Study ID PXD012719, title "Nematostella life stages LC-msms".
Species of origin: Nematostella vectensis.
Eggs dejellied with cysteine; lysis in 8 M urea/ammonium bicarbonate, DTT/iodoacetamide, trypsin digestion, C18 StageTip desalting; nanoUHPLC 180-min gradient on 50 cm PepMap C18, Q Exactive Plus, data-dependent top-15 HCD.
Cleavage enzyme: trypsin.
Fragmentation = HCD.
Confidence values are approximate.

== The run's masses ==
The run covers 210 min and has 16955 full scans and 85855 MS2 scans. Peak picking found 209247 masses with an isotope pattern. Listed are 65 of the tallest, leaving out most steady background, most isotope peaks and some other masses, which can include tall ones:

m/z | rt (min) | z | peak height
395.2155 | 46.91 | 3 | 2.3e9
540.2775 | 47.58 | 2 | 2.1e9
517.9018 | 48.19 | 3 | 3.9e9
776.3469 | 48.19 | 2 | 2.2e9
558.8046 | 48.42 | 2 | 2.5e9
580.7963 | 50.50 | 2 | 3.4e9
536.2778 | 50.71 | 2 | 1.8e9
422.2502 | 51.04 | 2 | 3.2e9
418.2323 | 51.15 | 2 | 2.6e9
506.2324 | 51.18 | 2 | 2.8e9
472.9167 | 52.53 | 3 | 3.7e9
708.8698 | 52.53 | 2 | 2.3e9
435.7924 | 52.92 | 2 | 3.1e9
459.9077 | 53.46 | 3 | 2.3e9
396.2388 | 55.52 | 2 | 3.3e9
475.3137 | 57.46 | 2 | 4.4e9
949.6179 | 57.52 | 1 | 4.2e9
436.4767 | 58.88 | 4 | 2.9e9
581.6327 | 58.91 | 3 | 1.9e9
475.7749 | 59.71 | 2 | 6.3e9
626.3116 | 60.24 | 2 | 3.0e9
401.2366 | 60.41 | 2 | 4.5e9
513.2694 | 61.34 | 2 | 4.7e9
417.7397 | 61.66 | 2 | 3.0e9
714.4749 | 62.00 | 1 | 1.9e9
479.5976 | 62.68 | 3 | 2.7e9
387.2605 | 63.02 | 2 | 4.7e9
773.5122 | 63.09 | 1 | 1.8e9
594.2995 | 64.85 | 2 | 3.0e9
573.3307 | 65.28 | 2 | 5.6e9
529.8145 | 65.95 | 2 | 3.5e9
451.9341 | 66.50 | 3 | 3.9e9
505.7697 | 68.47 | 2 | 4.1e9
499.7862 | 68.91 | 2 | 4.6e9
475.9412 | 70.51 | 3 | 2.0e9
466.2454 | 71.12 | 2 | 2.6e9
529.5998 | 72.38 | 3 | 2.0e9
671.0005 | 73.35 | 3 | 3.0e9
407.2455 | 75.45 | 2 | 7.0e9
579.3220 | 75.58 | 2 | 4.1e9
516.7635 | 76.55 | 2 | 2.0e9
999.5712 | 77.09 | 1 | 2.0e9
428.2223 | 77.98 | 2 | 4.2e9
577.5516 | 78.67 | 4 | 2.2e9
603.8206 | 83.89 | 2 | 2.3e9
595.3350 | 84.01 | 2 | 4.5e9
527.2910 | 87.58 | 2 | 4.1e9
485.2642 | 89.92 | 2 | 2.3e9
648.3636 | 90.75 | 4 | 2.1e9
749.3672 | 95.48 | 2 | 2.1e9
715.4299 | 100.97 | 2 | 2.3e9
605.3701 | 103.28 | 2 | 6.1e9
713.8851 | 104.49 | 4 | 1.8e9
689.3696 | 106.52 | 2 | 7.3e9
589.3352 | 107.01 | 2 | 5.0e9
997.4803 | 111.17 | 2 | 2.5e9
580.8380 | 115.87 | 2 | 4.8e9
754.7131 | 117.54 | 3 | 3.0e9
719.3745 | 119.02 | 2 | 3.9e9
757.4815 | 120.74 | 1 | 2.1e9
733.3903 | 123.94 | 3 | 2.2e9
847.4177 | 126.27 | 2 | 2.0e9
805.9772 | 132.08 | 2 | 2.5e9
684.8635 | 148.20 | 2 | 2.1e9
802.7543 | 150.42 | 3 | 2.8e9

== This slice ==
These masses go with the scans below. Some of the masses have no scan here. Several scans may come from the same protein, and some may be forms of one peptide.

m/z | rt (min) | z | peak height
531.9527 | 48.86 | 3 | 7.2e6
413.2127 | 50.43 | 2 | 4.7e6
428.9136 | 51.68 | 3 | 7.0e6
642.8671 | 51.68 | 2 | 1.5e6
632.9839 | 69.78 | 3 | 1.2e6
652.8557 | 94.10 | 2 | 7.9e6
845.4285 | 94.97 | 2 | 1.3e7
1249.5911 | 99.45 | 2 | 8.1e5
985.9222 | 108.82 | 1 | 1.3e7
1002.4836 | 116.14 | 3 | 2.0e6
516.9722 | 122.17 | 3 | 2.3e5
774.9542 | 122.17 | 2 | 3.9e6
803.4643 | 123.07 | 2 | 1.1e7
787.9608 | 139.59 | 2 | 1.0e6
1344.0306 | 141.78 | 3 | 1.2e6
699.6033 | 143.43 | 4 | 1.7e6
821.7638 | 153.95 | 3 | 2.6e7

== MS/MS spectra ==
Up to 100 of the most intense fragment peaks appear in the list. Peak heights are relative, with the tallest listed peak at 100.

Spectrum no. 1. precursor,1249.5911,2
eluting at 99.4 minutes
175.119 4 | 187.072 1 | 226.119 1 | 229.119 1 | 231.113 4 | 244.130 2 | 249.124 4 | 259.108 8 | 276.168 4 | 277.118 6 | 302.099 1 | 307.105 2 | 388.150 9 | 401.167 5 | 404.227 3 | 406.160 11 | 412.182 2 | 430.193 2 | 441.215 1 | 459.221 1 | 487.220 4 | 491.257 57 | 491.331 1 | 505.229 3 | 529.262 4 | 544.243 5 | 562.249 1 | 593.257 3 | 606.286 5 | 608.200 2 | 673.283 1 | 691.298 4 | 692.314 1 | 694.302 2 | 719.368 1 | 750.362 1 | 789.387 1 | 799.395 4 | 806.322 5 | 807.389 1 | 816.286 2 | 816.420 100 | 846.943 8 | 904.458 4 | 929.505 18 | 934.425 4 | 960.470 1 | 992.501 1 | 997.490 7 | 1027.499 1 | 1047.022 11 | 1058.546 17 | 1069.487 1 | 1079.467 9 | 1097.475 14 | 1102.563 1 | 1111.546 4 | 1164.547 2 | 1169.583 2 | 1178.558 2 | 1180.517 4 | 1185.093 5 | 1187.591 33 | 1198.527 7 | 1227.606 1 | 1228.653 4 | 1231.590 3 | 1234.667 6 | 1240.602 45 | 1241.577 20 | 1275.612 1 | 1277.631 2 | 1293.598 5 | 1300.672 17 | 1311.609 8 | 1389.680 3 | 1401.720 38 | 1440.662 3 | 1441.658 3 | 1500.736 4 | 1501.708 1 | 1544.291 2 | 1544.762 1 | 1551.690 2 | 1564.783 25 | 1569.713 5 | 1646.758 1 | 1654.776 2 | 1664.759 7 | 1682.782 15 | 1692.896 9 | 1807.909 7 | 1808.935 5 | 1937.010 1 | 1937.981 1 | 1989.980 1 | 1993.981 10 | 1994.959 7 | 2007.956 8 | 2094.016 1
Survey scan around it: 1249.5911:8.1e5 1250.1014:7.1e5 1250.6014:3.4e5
Suggested sequence: EFEVGEDKYTIEEIPLDSGATR (90%)
Peak labels:
  175.119 y1
  187.072 internal-GE
  229.119 internal-EV
  244.130 internal-DK
  249.124 a2
  259.108 b2-H2O
  276.168 y2
  277.118 b2
  302.099 internal-GED
  388.150 b3-H2O
  401.167 internal-VGED
  404.227 y4
  406.160 b3
  430.193 internal-GEDK
  487.220 b4-H2O
  491.257 y5
  505.229 b4
  544.243 b5-H2O
  562.249 b5
  606.286 y6
  673.283 b6-H2O
  691.298 b6
  719.368 y7
  799.395 y8-NH3
  806.322 b7
  816.420 y8
  846.943 y15++
  904.458 y16++
  929.505 y9
  934.425 b8
  960.470 y17-NH3++
  997.490 y18++
  1047.022 y19++
  1058.546 y10
  1069.487 a9
  1079.467 b9-H2O
  1097.475 b9
  1111.546 y20++
  1169.583 y11-H2O
  1180.517 b10-H2O
  1185.093 y21++
  1187.591 y11
  1198.527 b10
  1240.602 precursor-H2O++
  1293.598 b11-H2O
  1300.672 y12
  1311.609 b11
  1401.720 y13
  1440.662 b12
  1441.658 b12 isotope
  1551.690 b13-H2O
  1564.783 y14
  1569.713 b13
  1654.776 a14
  1664.759 b14-H2O
  1682.782 b14
  1692.896 y15
  1807.909 y16
  1993.981 y18
  2007.956 b17

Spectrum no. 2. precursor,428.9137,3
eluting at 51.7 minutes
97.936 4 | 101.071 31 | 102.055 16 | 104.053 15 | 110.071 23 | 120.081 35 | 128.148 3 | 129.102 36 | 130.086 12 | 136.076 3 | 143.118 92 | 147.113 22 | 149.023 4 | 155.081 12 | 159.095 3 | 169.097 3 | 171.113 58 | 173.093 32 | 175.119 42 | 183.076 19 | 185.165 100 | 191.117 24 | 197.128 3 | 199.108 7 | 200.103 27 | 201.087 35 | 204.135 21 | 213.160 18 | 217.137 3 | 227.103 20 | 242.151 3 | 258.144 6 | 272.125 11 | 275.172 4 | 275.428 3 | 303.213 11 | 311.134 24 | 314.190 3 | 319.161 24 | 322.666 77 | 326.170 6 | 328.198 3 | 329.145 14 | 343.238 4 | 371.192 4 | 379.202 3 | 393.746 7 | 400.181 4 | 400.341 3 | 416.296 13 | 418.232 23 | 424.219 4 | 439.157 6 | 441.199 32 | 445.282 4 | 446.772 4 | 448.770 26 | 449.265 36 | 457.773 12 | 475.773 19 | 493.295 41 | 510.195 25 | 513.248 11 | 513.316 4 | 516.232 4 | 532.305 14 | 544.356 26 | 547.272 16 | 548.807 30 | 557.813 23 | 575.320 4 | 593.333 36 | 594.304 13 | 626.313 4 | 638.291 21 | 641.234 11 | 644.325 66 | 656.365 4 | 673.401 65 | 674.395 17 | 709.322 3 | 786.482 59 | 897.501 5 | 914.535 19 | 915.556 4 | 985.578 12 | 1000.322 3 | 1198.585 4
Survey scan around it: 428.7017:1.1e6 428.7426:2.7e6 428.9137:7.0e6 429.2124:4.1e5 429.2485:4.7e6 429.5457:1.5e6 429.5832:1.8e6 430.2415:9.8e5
Suggested sequence: VAEAQIEQLKR (99%)
Peak labels:
  101.071 imm Q
  102.055 imm E
  143.118 a2
  171.113 b2
  175.119 y1
  272.125 internal-AEA
  303.213 y2
  311.134 internal-EAQ-H2O
  328.198 y5-H2O++
  329.145 internal-EAQ
  371.192 b4
  393.746 y6++
  400.181 internal-AEAQ
  416.296 y3
  448.770 y7-H2O++
  449.265 y7-NH3++
  457.773 y7++
  493.295 y8++
  544.356 y4
  548.807 y9-H2O++
  557.813 y9++
  593.333 y10++
  656.365 y5-NH3
  673.401 y5
  786.482 y6
  914.535 y7
  985.578 y8

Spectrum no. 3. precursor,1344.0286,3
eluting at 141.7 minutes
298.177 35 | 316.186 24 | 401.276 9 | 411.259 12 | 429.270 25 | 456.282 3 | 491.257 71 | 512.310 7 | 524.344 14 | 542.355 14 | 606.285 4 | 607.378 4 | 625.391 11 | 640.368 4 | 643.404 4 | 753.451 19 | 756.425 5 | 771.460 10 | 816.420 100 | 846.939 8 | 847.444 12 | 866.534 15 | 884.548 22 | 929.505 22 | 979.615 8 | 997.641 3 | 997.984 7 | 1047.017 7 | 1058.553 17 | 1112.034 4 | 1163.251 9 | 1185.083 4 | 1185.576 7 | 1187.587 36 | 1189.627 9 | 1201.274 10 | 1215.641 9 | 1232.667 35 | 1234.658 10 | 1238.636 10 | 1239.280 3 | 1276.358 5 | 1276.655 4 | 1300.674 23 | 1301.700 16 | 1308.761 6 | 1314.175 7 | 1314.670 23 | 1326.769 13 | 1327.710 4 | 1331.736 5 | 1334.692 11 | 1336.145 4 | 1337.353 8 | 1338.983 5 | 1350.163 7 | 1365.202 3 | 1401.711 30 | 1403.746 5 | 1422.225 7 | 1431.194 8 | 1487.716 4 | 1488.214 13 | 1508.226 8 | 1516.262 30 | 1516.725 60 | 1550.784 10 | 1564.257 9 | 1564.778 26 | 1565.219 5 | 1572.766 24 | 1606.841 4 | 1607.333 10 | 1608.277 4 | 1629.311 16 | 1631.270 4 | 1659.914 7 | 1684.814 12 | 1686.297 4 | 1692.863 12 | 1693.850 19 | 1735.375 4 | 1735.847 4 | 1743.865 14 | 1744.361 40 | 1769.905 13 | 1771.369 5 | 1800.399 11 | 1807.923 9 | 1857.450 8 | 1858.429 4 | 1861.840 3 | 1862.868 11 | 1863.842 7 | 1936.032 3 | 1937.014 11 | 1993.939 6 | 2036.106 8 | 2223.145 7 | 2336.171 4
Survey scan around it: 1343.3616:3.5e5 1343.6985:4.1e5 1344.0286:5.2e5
Suggested sequence: TTIILTQLIGN(deam)YAKEFEVGEDKYTIEEIPLDSGATR picked at isotope +1 (50%) / TTIILTQLIGNYAKEFEVGEDKYTIEEIPLDSGATR picked at isotope +2 (40%)
A deamidated peptide is hard to tell from a heavier isotope of the unmodified one.
Peak labels (top candidate):
  298.177 b3-H2O
  316.186 b3
  401.276 a4
  411.259 b4-H2O
  429.270 b4
  456.282 internal-ILTQ
  491.257 y5
  524.344 b5-H2O
  542.355 b5
  606.285 y6
  625.391 b6-H2O
  643.404 b6
  753.451 b7-H2O
  771.460 b7
  816.420 y8
  846.939 y15++
  847.444 y15++ isotope
  866.534 b8-H2O
  884.548 b8
  929.505 y9
  979.615 b9-H2O
  997.641 b9
  1047.017 y19++
  1058.553 y10
  1185.083 y21++
  1185.576 y21++ isotope
  1187.587 y11
  1238.636 y33+++
  1300.674 y12
  1314.670 b23++
  1365.202 b24++
  1401.711 y13
  1488.214 y26++
  1508.226 y27-NH3++
  1516.725 y27++
  1550.784 b27++
  1564.257 y28-H2O++
  1564.778 y14
  1607.333 b28++
  1684.814 y30-H2O++
  1692.863 y15
  1693.850 y30++
  1735.375 y31-H2O++
  1735.847 y31-NH3++
  1744.361 y31++
  1769.905 b31++
  1807.923 y16
  1857.450 y33++
  1937.014 b17
  1993.939 y18
  2036.106 b18

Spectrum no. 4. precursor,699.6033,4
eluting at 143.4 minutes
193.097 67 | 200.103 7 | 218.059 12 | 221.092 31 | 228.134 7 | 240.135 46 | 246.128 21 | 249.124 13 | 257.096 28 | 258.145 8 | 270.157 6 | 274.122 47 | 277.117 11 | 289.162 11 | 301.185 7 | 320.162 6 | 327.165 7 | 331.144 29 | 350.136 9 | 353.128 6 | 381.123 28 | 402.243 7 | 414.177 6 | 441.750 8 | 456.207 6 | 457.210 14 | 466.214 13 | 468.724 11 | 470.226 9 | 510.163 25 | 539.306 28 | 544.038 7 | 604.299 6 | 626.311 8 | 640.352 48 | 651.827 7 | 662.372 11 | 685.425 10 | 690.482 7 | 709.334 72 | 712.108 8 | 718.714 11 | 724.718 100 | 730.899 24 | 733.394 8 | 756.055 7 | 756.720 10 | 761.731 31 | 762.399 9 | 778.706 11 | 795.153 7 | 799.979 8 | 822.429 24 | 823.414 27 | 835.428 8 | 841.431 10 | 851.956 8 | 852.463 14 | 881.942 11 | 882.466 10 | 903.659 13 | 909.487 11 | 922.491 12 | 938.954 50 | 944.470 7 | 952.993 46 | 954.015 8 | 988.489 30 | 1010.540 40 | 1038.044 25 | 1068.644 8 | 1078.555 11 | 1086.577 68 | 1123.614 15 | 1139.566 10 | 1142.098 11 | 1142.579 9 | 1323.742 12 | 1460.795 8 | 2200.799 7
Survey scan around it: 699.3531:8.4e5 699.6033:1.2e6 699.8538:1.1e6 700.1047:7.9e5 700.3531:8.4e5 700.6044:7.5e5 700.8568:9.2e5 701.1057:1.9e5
Suggested sequence: LC(cam)GYEPGLSDELHSILQELTHLNR picked at isotope +1 (99%)
Peak labels:
  193.097 internal-GY-CO
  218.059 internal-C(cam)G
  221.092 internal-GY
  228.134 internal-LN
  240.135 internal-GLS-H2O
  246.128 a2
  258.145 internal-GLS
  270.157 y4++
  274.122 b2
  289.162 y2
  331.144 b3
  350.136 internal-GYE
  381.123 internal-C(cam)GY
  402.243 y3
  441.750 y7++
  470.226 internal-PGLSD
  510.163 internal-C(cam)GYE
  539.306 y4
  640.352 y5
  662.372 y11++
  724.718 y19+++
  730.899 y12++
  851.956 y14++
  852.463 y14++ isotope
  882.466 y7
  909.487 y15++
  944.470 y16-NH3++
  952.993 y16++
  1010.540 y8
  1038.044 y18++
  1086.577 y19++
  1123.614 y9
  1142.098 y20-H2O++
  1142.579 y20-NH3++
  1323.742 y11
  1460.795 y12

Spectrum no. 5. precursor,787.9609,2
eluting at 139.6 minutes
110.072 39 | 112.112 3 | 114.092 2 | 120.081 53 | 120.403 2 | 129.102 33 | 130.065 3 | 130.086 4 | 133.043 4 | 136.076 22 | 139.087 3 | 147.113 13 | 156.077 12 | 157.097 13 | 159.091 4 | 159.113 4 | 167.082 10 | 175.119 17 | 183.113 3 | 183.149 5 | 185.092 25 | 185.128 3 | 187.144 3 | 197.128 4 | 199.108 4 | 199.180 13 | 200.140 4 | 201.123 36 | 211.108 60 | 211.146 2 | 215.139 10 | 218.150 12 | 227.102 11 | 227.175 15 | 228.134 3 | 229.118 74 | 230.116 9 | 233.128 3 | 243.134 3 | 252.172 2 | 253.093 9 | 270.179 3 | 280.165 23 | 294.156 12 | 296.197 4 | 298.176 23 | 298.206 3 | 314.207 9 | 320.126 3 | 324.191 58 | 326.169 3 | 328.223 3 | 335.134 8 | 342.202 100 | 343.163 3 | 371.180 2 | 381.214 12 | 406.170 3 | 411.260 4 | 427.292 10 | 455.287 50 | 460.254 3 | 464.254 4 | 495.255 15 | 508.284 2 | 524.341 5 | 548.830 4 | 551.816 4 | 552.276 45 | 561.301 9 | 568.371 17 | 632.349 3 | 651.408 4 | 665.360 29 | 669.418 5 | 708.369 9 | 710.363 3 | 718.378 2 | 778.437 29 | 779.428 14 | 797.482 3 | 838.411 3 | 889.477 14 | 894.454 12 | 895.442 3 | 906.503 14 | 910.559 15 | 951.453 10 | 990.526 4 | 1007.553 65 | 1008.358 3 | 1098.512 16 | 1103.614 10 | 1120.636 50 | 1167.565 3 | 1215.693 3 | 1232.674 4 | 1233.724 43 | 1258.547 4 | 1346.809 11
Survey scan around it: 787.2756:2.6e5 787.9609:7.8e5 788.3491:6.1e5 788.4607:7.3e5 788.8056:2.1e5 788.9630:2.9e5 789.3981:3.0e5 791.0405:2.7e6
Suggested sequence: (+26)-TTIILTQLIGNYAK (90%)
Peak labels:
  129.102 y1-H2O
  130.086 y1-NH3
  136.076 imm Y
  147.113 y1
  187.144 internal-TI-CO
  197.128 internal-TI-H2O
  199.180 internal-II-CO
  200.140 y2-H2O
  201.123 a2
  211.108 b2-H2O
  215.139 internal-TI
  218.150 y2
  227.175 internal-II
  229.118 b2
  314.207 a3
  324.191 b3-H2O
  328.223 internal-TII
  335.134 internal-GNY
  342.202 b3
  381.214 y3
  406.170 internal-GNYA
  427.292 a4
  455.287 b4
  495.255 y4
  551.816 y10-H2O++
  552.276 y5
  568.371 b5
  651.408 b6-H2O
  665.360 y6
  669.418 b6
  778.437 y7
  797.482 b7
  889.477 y8-NH3
  906.503 y8
  910.559 b8
  990.526 y9-NH3
  1007.553 y9
  1103.614 y10-NH3
  1120.636 y10
  1233.724 y11
  1346.809 y12

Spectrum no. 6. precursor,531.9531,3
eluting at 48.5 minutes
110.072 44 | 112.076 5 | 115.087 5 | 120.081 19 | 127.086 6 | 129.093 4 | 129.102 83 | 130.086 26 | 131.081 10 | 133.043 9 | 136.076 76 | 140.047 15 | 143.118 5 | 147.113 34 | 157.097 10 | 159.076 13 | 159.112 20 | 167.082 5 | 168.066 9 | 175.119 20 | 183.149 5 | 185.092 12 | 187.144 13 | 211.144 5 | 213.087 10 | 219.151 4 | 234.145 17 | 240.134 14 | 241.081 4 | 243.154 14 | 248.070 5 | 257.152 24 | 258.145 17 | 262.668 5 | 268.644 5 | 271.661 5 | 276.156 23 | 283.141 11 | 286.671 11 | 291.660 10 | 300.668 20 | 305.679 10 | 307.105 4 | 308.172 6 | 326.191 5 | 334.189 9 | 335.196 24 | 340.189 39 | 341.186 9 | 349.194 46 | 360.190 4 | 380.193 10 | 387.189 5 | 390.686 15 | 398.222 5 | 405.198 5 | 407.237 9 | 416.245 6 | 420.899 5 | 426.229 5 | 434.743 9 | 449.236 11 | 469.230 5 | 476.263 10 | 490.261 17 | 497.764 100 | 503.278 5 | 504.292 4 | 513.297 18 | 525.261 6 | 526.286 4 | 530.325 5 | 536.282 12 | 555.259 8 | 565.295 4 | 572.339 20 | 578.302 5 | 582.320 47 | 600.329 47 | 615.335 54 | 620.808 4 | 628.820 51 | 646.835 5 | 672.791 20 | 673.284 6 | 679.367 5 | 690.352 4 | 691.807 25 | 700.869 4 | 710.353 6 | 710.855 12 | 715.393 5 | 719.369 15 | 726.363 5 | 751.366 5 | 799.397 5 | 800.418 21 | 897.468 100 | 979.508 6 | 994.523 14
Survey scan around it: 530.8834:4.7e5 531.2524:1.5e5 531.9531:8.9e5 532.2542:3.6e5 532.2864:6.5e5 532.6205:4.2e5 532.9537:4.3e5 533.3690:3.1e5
Suggested sequence: RKMPSPPGQPLEEK (99%)
Peak labels:
  129.102 y1-H2O
  130.086 y1-NH3
  147.113 y1
  157.097 internal-PS-CO
  167.082 internal-PS-H2O
  183.149 internal-PL-CO
  185.092 internal-PS
  211.144 internal-PL
  257.152 b4++
  258.145 y2-H2O
  276.156 y2
  283.141 internal-PGQ
  291.660 b5-H2O++
  300.668 b5++
  308.172 y5++
  340.189 b6-H2O++
  349.194 b6++
  380.193 internal-PPGQ
  387.189 y3-H2O
  405.198 y3
  416.245 b3
  426.229 b8++
  449.236 y8++
  469.230 internal-PLEE
  490.261 b9++
  497.764 y9++
  513.297 b4
  582.320 b5-H2O
  600.329 b5
  615.335 y5
  679.367 b6-H2O
  710.855 y13-NH3++
  719.369 y13++
  726.363 y6-NH3
  800.418 y7
  897.468 y8
  979.508 b9
  994.523 y9

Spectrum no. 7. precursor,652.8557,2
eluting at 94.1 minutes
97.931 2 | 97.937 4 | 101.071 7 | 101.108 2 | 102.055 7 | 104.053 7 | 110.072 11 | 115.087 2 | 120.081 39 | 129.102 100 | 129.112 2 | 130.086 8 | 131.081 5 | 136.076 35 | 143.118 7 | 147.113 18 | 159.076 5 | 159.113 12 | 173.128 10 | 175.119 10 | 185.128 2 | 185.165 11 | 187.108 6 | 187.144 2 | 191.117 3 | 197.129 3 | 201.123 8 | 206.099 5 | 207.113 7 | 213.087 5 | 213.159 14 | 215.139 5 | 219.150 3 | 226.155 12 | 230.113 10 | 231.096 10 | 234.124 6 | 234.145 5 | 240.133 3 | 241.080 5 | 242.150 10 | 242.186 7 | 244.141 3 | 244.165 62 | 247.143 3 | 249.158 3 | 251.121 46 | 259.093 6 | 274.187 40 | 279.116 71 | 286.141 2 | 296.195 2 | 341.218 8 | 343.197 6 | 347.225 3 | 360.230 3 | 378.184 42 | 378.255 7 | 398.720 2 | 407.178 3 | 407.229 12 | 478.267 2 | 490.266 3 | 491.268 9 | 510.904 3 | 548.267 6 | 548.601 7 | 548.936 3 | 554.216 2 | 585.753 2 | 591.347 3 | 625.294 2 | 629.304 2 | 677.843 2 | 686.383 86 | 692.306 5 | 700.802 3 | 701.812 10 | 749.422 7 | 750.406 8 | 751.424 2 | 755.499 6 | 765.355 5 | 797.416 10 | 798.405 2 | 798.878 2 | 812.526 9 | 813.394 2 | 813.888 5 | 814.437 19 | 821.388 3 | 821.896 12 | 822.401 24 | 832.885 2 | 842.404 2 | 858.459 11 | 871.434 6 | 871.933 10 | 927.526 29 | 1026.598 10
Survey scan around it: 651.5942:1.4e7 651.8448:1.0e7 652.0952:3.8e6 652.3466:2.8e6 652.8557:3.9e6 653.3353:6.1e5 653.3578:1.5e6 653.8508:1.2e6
Suggested sequence: MFVLQPVTDVR (99%)
Peak labels:
  101.071 imm Q
  104.053 imm M
  120.081 imm F
  129.112 imm R
  175.119 y1
  251.121 a2
  274.187 y2
  279.116 b2
  341.218 internal-VLQ
  360.230 internal-FVL
  378.184 b3
  398.720 y7-H2O++
  490.266 y4
  491.268 b4
  686.383 y6
  797.416 y7-NH3
  814.437 y7
  927.526 y8
  1026.598 y9

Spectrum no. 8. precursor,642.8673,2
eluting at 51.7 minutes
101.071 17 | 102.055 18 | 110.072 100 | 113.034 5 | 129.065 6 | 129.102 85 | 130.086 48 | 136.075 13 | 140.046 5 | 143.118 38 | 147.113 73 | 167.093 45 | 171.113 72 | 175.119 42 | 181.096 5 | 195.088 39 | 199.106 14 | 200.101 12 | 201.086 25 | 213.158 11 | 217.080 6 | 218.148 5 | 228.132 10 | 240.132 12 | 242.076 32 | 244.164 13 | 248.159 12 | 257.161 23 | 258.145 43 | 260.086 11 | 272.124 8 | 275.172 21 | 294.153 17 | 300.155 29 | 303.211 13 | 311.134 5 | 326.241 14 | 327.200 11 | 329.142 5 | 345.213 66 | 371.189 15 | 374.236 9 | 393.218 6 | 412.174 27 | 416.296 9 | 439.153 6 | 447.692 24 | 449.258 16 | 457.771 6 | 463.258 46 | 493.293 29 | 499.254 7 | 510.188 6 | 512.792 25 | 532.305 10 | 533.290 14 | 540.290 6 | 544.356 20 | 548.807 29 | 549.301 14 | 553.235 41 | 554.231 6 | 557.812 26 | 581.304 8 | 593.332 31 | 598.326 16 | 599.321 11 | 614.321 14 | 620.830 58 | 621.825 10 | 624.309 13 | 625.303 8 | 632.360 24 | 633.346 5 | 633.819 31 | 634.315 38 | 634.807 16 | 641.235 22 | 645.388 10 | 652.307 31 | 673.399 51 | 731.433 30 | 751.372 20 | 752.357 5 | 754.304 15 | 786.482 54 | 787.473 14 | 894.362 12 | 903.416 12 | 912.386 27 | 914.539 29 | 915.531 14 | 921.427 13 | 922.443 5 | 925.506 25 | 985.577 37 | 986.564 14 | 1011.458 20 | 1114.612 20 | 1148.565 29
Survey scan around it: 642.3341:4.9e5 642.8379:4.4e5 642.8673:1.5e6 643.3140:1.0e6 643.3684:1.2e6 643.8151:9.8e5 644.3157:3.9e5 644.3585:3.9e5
The same neutral mass as scan 2, in a different charge state and at about the same time. Shared peaks include that scan's y5, y6, y7, y7++, y8, y8++, y9++ and y10++.
Suggested sequence: VAEAQIEQLKR (99%)
Peak labels:
  101.071 imm Q
  102.055 imm E
  143.118 a2
  171.113 b2
  175.119 y1
  272.124 internal-AEA
  300.155 b3
  303.211 y2
  371.189 b4
  416.296 y3
  449.258 y7-NH3++
  457.771 y7++
  493.293 y8++
  499.254 b5
  544.356 y4
  548.807 y9-H2O++
  549.301 y9-NH3++
  557.812 y9++
  593.332 y10++
  673.399 y5
  786.482 y6
  914.539 y7
  985.577 y8
  1114.612 y9
Likely interfering peptide: HGDEAMLSAVQK, 2+, precursor 643.31. Ions: y1 147.113, b2 195.088, y2 275.172, y3 374.236, b4 439.153, y5 532.305, b6 641.235, y6 645.388, b9 912.386, b10 1011.458, y11 1148.565

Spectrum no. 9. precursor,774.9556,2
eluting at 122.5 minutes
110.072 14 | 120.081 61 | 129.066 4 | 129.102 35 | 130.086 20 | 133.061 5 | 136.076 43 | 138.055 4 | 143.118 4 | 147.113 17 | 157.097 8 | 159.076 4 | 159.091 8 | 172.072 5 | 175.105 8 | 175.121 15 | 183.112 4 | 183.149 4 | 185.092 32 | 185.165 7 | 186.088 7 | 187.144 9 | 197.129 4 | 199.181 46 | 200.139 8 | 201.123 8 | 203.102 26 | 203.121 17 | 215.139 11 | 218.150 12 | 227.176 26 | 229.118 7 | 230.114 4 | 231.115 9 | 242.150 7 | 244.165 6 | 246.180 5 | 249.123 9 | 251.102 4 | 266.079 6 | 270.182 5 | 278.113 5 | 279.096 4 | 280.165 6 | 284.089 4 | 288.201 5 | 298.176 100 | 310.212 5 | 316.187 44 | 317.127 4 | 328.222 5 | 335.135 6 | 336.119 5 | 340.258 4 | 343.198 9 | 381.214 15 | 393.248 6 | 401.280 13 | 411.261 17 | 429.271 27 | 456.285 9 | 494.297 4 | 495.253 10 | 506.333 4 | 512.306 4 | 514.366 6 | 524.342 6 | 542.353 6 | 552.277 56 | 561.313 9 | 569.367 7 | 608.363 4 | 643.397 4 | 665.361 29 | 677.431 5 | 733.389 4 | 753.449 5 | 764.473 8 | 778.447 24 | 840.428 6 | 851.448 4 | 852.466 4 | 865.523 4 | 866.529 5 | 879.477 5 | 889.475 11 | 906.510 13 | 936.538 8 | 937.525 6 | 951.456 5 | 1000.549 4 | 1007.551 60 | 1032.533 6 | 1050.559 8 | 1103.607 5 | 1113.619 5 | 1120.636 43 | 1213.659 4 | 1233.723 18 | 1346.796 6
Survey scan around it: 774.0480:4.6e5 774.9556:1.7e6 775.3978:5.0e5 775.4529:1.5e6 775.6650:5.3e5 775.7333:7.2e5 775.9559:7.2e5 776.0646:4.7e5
Relative to scan 5, the neutral mass is about 26.01 Da lighter. Shared peaks include scan 5's y5, y6, y7, y8, y9, y10, y11 and y12. Shifted by that mass: scan 5's b2 to 203.102, b3 to 316.187, b4 to 429.271, b5 to 542.353, b6 to 643.397.
Suggested sequence: TTIILTQLIGNYAK (99%)
Peak labels:
  129.102 y1-H2O
  130.086 y1-NH3
  136.076 imm Y
  147.113 y1
  172.072 internal-GN
  175.105 a2
  185.092 b2-H2O
  187.144 internal-TI-CO
  197.129 internal-TI-H2O
  199.181 internal-II-CO
  200.139 y2-H2O
  201.123 y2-NH3
  203.102 b2
  215.139 internal-TI
  218.150 y2
  227.176 internal-II
  230.114 internal-TQ
  242.150 internal-QL
  278.113 internal-NY
  298.176 b3-H2O
  310.212 internal-TII-H2O
  316.187 b3
  328.222 internal-TII
  335.135 internal-GNY
  340.258 internal-IIL
  343.198 internal-LTQ
  381.214 y3
  411.261 b4-H2O
  429.271 b4
  456.285 internal-ILTQ
  495.253 y4
  524.342 b5-H2O
  542.353 b5
  552.277 y5
  608.363 y11-H2O++
  643.397 b6
  665.361 y6
  753.449 b7-H2O
  778.447 y7
  866.529 b8-H2O
  889.475 y8-NH3
  906.510 y8
  1007.551 y9
  1103.607 y10-NH3
  1120.636 y10
  1233.723 y11
  1346.796 y12

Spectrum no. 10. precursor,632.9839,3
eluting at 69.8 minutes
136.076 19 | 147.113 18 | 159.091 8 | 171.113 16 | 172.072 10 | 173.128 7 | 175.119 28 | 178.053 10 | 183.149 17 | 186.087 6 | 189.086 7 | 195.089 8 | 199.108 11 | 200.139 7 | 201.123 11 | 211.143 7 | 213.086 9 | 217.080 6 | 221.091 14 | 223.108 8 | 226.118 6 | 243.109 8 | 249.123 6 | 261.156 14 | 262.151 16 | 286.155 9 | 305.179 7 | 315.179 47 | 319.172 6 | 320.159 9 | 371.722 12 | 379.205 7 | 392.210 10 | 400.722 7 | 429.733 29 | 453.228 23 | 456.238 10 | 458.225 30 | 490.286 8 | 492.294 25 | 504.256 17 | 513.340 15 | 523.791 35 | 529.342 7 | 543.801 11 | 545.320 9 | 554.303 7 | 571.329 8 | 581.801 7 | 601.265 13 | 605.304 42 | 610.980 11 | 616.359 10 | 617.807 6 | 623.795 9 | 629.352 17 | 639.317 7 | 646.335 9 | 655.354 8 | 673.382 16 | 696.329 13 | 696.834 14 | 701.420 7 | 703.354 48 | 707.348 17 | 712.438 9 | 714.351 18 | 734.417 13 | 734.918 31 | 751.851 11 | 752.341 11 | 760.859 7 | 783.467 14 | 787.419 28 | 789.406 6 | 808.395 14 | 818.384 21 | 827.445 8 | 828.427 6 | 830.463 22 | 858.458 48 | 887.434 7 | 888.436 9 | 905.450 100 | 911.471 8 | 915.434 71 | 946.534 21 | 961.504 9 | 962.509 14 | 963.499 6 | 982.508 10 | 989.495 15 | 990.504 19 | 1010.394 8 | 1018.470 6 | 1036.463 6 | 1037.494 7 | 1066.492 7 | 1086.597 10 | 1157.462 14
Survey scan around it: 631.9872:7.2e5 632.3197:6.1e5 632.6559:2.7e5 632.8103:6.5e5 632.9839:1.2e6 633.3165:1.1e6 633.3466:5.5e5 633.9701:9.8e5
Suggested sequence: GVIHFTQQAPDGPC(cam)TLR (99%)
Peak labels:
  175.119 y1
  319.172 b6-H2O++
  392.210 b7++
  456.238 b8++
  458.225 y8++
  554.303 b5
  646.335 y5
  655.354 b6
  703.354 y6
  818.384 y7
  911.471 b8
  915.434 y8
  982.508 b9
Likely interfering peptide: HGIAIHIFAC(cam)NASMDNK, 3+, precursor 633.64. Ions: y1 147.113, b2 195.089, y2 261.156, b4 379.205, b5 492.294, b6 629.352, y9 1010.394, y10 1157.462

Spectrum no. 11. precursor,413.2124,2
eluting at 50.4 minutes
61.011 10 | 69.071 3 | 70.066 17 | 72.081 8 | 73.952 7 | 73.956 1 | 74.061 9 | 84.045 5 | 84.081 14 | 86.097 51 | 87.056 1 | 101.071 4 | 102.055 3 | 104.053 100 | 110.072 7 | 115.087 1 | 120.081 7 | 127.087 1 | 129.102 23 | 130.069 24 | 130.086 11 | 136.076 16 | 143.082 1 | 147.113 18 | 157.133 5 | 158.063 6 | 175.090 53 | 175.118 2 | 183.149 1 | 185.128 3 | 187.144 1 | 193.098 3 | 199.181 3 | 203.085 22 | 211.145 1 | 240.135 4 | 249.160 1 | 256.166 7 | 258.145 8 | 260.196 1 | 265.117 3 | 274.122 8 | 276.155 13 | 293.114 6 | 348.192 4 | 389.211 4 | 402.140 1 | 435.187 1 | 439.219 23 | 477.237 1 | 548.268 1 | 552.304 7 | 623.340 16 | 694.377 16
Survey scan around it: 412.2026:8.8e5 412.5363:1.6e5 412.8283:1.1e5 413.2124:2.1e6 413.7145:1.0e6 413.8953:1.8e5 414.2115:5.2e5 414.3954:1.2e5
Suggested sequence: MAAYLEK (75%)
Peak labels:
  84.045 imm E-H2O
  84.081 imm K-NH3
  86.097 imm L/I
  102.055 imm E
  104.053 imm M
  115.087 internal-AA-CO
  129.102 y1-H2O
  130.086 y1-NH3
  136.076 imm Y
  143.082 internal-AA
  147.113 y1
  175.090 a2
  203.085 b2
  258.145 y2-H2O
  274.122 b3
  276.155 y2
  348.192 internal-AYL
  477.237 internal-AYLE
  552.304 y4
  623.340 y5
  694.377 y6

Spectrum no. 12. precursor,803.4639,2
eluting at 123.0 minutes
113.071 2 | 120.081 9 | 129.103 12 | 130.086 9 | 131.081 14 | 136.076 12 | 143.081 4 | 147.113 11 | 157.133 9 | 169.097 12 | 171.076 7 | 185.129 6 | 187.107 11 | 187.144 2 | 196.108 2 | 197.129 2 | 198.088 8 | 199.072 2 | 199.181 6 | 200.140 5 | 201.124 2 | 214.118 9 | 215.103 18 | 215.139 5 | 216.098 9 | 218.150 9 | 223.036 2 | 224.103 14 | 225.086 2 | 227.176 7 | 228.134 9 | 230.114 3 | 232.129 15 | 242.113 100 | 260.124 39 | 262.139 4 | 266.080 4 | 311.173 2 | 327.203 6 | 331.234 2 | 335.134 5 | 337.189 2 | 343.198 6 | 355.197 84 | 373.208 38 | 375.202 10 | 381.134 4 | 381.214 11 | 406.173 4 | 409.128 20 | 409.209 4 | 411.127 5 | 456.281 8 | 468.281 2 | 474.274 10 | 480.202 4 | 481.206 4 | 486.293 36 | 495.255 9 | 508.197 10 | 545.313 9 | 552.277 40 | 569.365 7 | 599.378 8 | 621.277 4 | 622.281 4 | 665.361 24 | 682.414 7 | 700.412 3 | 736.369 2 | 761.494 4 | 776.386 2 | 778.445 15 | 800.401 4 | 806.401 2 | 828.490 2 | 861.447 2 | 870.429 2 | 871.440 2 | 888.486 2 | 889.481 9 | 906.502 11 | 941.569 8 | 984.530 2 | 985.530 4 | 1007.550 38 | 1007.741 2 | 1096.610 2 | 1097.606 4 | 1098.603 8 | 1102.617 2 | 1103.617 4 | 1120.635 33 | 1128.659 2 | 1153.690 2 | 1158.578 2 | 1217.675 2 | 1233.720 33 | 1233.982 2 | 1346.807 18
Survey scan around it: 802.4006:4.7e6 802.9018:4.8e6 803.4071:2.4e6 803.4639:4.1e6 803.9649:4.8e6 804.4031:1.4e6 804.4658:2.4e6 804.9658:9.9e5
Compared with scan 9, this peptide measures about 57.02 Da heavier. Recurring here: that scan's y5, y6, y7, y8, y9, y10, y11 and y12. Moved by the same mass: that scan's b2 to 260.124, b3 to 373.208, b4 to 486.293, b5 to 599.378.
Suggested sequence: (cam)-TTIILTQLIGNYAK (70%)
Peak labels:
  129.103 y1-H2O
  130.086 y1-NH3
  131.081 a1
  136.076 imm Y
  147.113 y1
  187.144 internal-TI-CO
  197.129 internal-TI-H2O
  199.181 internal-II-CO
  200.140 y2-H2O
  201.124 y2-NH3
  215.139 internal-TI
  218.150 y2
  227.176 internal-II
  230.114 internal-TQ
  232.129 a2
  242.113 b2-H2O
  260.124 b2
  335.134 internal-GNY
  343.198 internal-LTQ
  355.197 b3-H2O
  373.208 b3
  381.214 y3
  406.173 internal-GNYA
  456.281 internal-ILTQ
  468.281 b4-H2O
  486.293 b4
  495.255 y4
  552.277 y5
  599.378 b5
  665.361 y6
  682.414 b6-H2O
  778.445 y7
  828.490 b7
  889.481 y8-NH3
  906.502 y8
  941.569 b8
  1007.550 y9
  1102.617 y10-H2O
  1103.617 y10-NH3
  1120.635 y10
  1233.720 y11
  1346.807 y12

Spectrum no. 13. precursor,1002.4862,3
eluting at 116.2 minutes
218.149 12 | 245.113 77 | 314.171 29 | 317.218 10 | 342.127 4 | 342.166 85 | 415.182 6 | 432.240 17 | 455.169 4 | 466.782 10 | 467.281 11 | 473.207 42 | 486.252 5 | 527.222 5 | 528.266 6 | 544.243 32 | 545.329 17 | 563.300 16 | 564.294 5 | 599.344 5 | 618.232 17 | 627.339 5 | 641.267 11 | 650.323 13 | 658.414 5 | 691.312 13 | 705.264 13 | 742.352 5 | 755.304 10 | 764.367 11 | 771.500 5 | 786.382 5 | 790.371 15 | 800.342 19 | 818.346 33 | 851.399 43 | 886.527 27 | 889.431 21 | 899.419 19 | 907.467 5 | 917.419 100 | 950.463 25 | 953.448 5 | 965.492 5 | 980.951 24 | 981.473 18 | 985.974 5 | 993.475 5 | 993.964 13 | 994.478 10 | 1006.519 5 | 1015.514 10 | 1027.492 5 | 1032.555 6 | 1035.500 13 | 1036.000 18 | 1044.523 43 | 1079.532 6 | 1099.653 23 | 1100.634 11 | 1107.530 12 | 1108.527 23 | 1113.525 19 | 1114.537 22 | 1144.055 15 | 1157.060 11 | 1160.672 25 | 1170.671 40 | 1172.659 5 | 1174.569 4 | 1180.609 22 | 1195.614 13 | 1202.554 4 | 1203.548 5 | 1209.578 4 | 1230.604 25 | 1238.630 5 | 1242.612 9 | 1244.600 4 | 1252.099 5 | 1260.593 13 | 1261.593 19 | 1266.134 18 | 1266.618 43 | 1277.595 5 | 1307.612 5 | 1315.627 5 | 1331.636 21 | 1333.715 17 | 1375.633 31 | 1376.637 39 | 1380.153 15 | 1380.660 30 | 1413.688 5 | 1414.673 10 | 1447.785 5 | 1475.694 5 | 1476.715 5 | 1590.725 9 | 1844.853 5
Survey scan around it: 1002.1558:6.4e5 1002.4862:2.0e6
Suggested sequence: MADHYSLVPGGSNNNNYANVDLILDVAK picked at isotope +1 (98%)
Peak labels:
  218.149 y2
  317.218 y3
  432.240 y4
  455.169 b4
  527.222 internal-PGGSNN
  545.329 y5
  618.232 b5
  658.414 y6
  705.264 b6
  771.500 y7
  800.342 b7-H2O
  818.346 b7
  886.527 y8
  899.419 b8-H2O
  917.419 b8
  1035.500 y20-H2O++
  1036.000 y20-NH3++
  1044.523 y20++
  1170.671 y11
  1333.715 y12
  1447.785 y13

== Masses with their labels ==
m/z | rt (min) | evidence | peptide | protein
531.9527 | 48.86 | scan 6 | RKMPSPPGQPLEEK | Uncharacterized protein (A7S5T2)
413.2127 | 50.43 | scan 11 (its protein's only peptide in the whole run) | MAAYLEK (uncertain) | PABS domain-containing protein (A8DVS9), if the peptide is right (rests on one peptide)
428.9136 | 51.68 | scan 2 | VAEAQIEQLKR | Prefoldin subunit 1 (A7RPP3)
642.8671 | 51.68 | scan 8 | VAEAQIEQLKR | Prefoldin subunit 1 (A7RPP3)
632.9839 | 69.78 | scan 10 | GVIHFTQQAPDGPC(cam)TLR | Superoxide dismutase [Cu-Zn] (A7S2P3)
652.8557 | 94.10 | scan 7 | MFVLQPVTDVR | Prefoldin subunit 1 (A7RPP3)
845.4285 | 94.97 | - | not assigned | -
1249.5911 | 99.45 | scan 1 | EFEVGEDKYTIEEIPLDSGATR | Uncharacterized protein (A7S5T2)
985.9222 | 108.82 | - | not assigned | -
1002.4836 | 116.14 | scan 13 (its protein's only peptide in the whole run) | MADHYSLVPGGSNNNNYANVDLILDVAK picked at isotope +1 | Acetyl-CoA carboxylase (A7RXZ3) (rests on one peptide)
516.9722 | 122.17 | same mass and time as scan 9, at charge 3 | TTIILTQLIGNYAK | Uncharacterized protein (A7S5T2)
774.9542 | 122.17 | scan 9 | TTIILTQLIGNYAK | Uncharacterized protein (A7S5T2)
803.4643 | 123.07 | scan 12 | (cam)-TTIILTQLIGNYAK (uncertain) | Uncharacterized protein (A7S5T2), if the peptide is right
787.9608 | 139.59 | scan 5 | (+26)-TTIILTQLIGNYAK | Uncharacterized protein (A7S5T2)
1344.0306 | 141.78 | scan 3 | TTIILTQLIGN(deam)YAKEFEVGEDKYTIEEIPLDSGATR picked at isotope +1 (uncertain) | Uncharacterized protein (A7S5T2)
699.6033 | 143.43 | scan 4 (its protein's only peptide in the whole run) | LC(cam)GYEPGLSDELHSILQELTHLNR picked at isotope +1 | Acetyl-CoA carboxylase (A7RXZ3) (rests on one peptide)
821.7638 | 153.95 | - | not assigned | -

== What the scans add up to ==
- Scans 1, 3, 5, 6 and 9: 4 peptides of Uncharacterized protein (NEMVEDRAFT_v1g243058, A7S5T2). These scans cover residues 276-311 and 313-326 of its 329 residues. Scan 12 may belong here too.
- Scans 2, 7 and 8: 2 peptides of Prefoldin subunit 1 (NEMVEDRAFT_v1g88977, A7RPP3). These scans cover residues 18-28 and 56-66 of its 109 residues.
- Scans 4 and 13: 2 peptides of Acetyl-CoA carboxylase (NEMVEDRAFT_v1g20079, A7RXZ3). These scans cover residues 70-97 and 951-974 of its 1093 residues.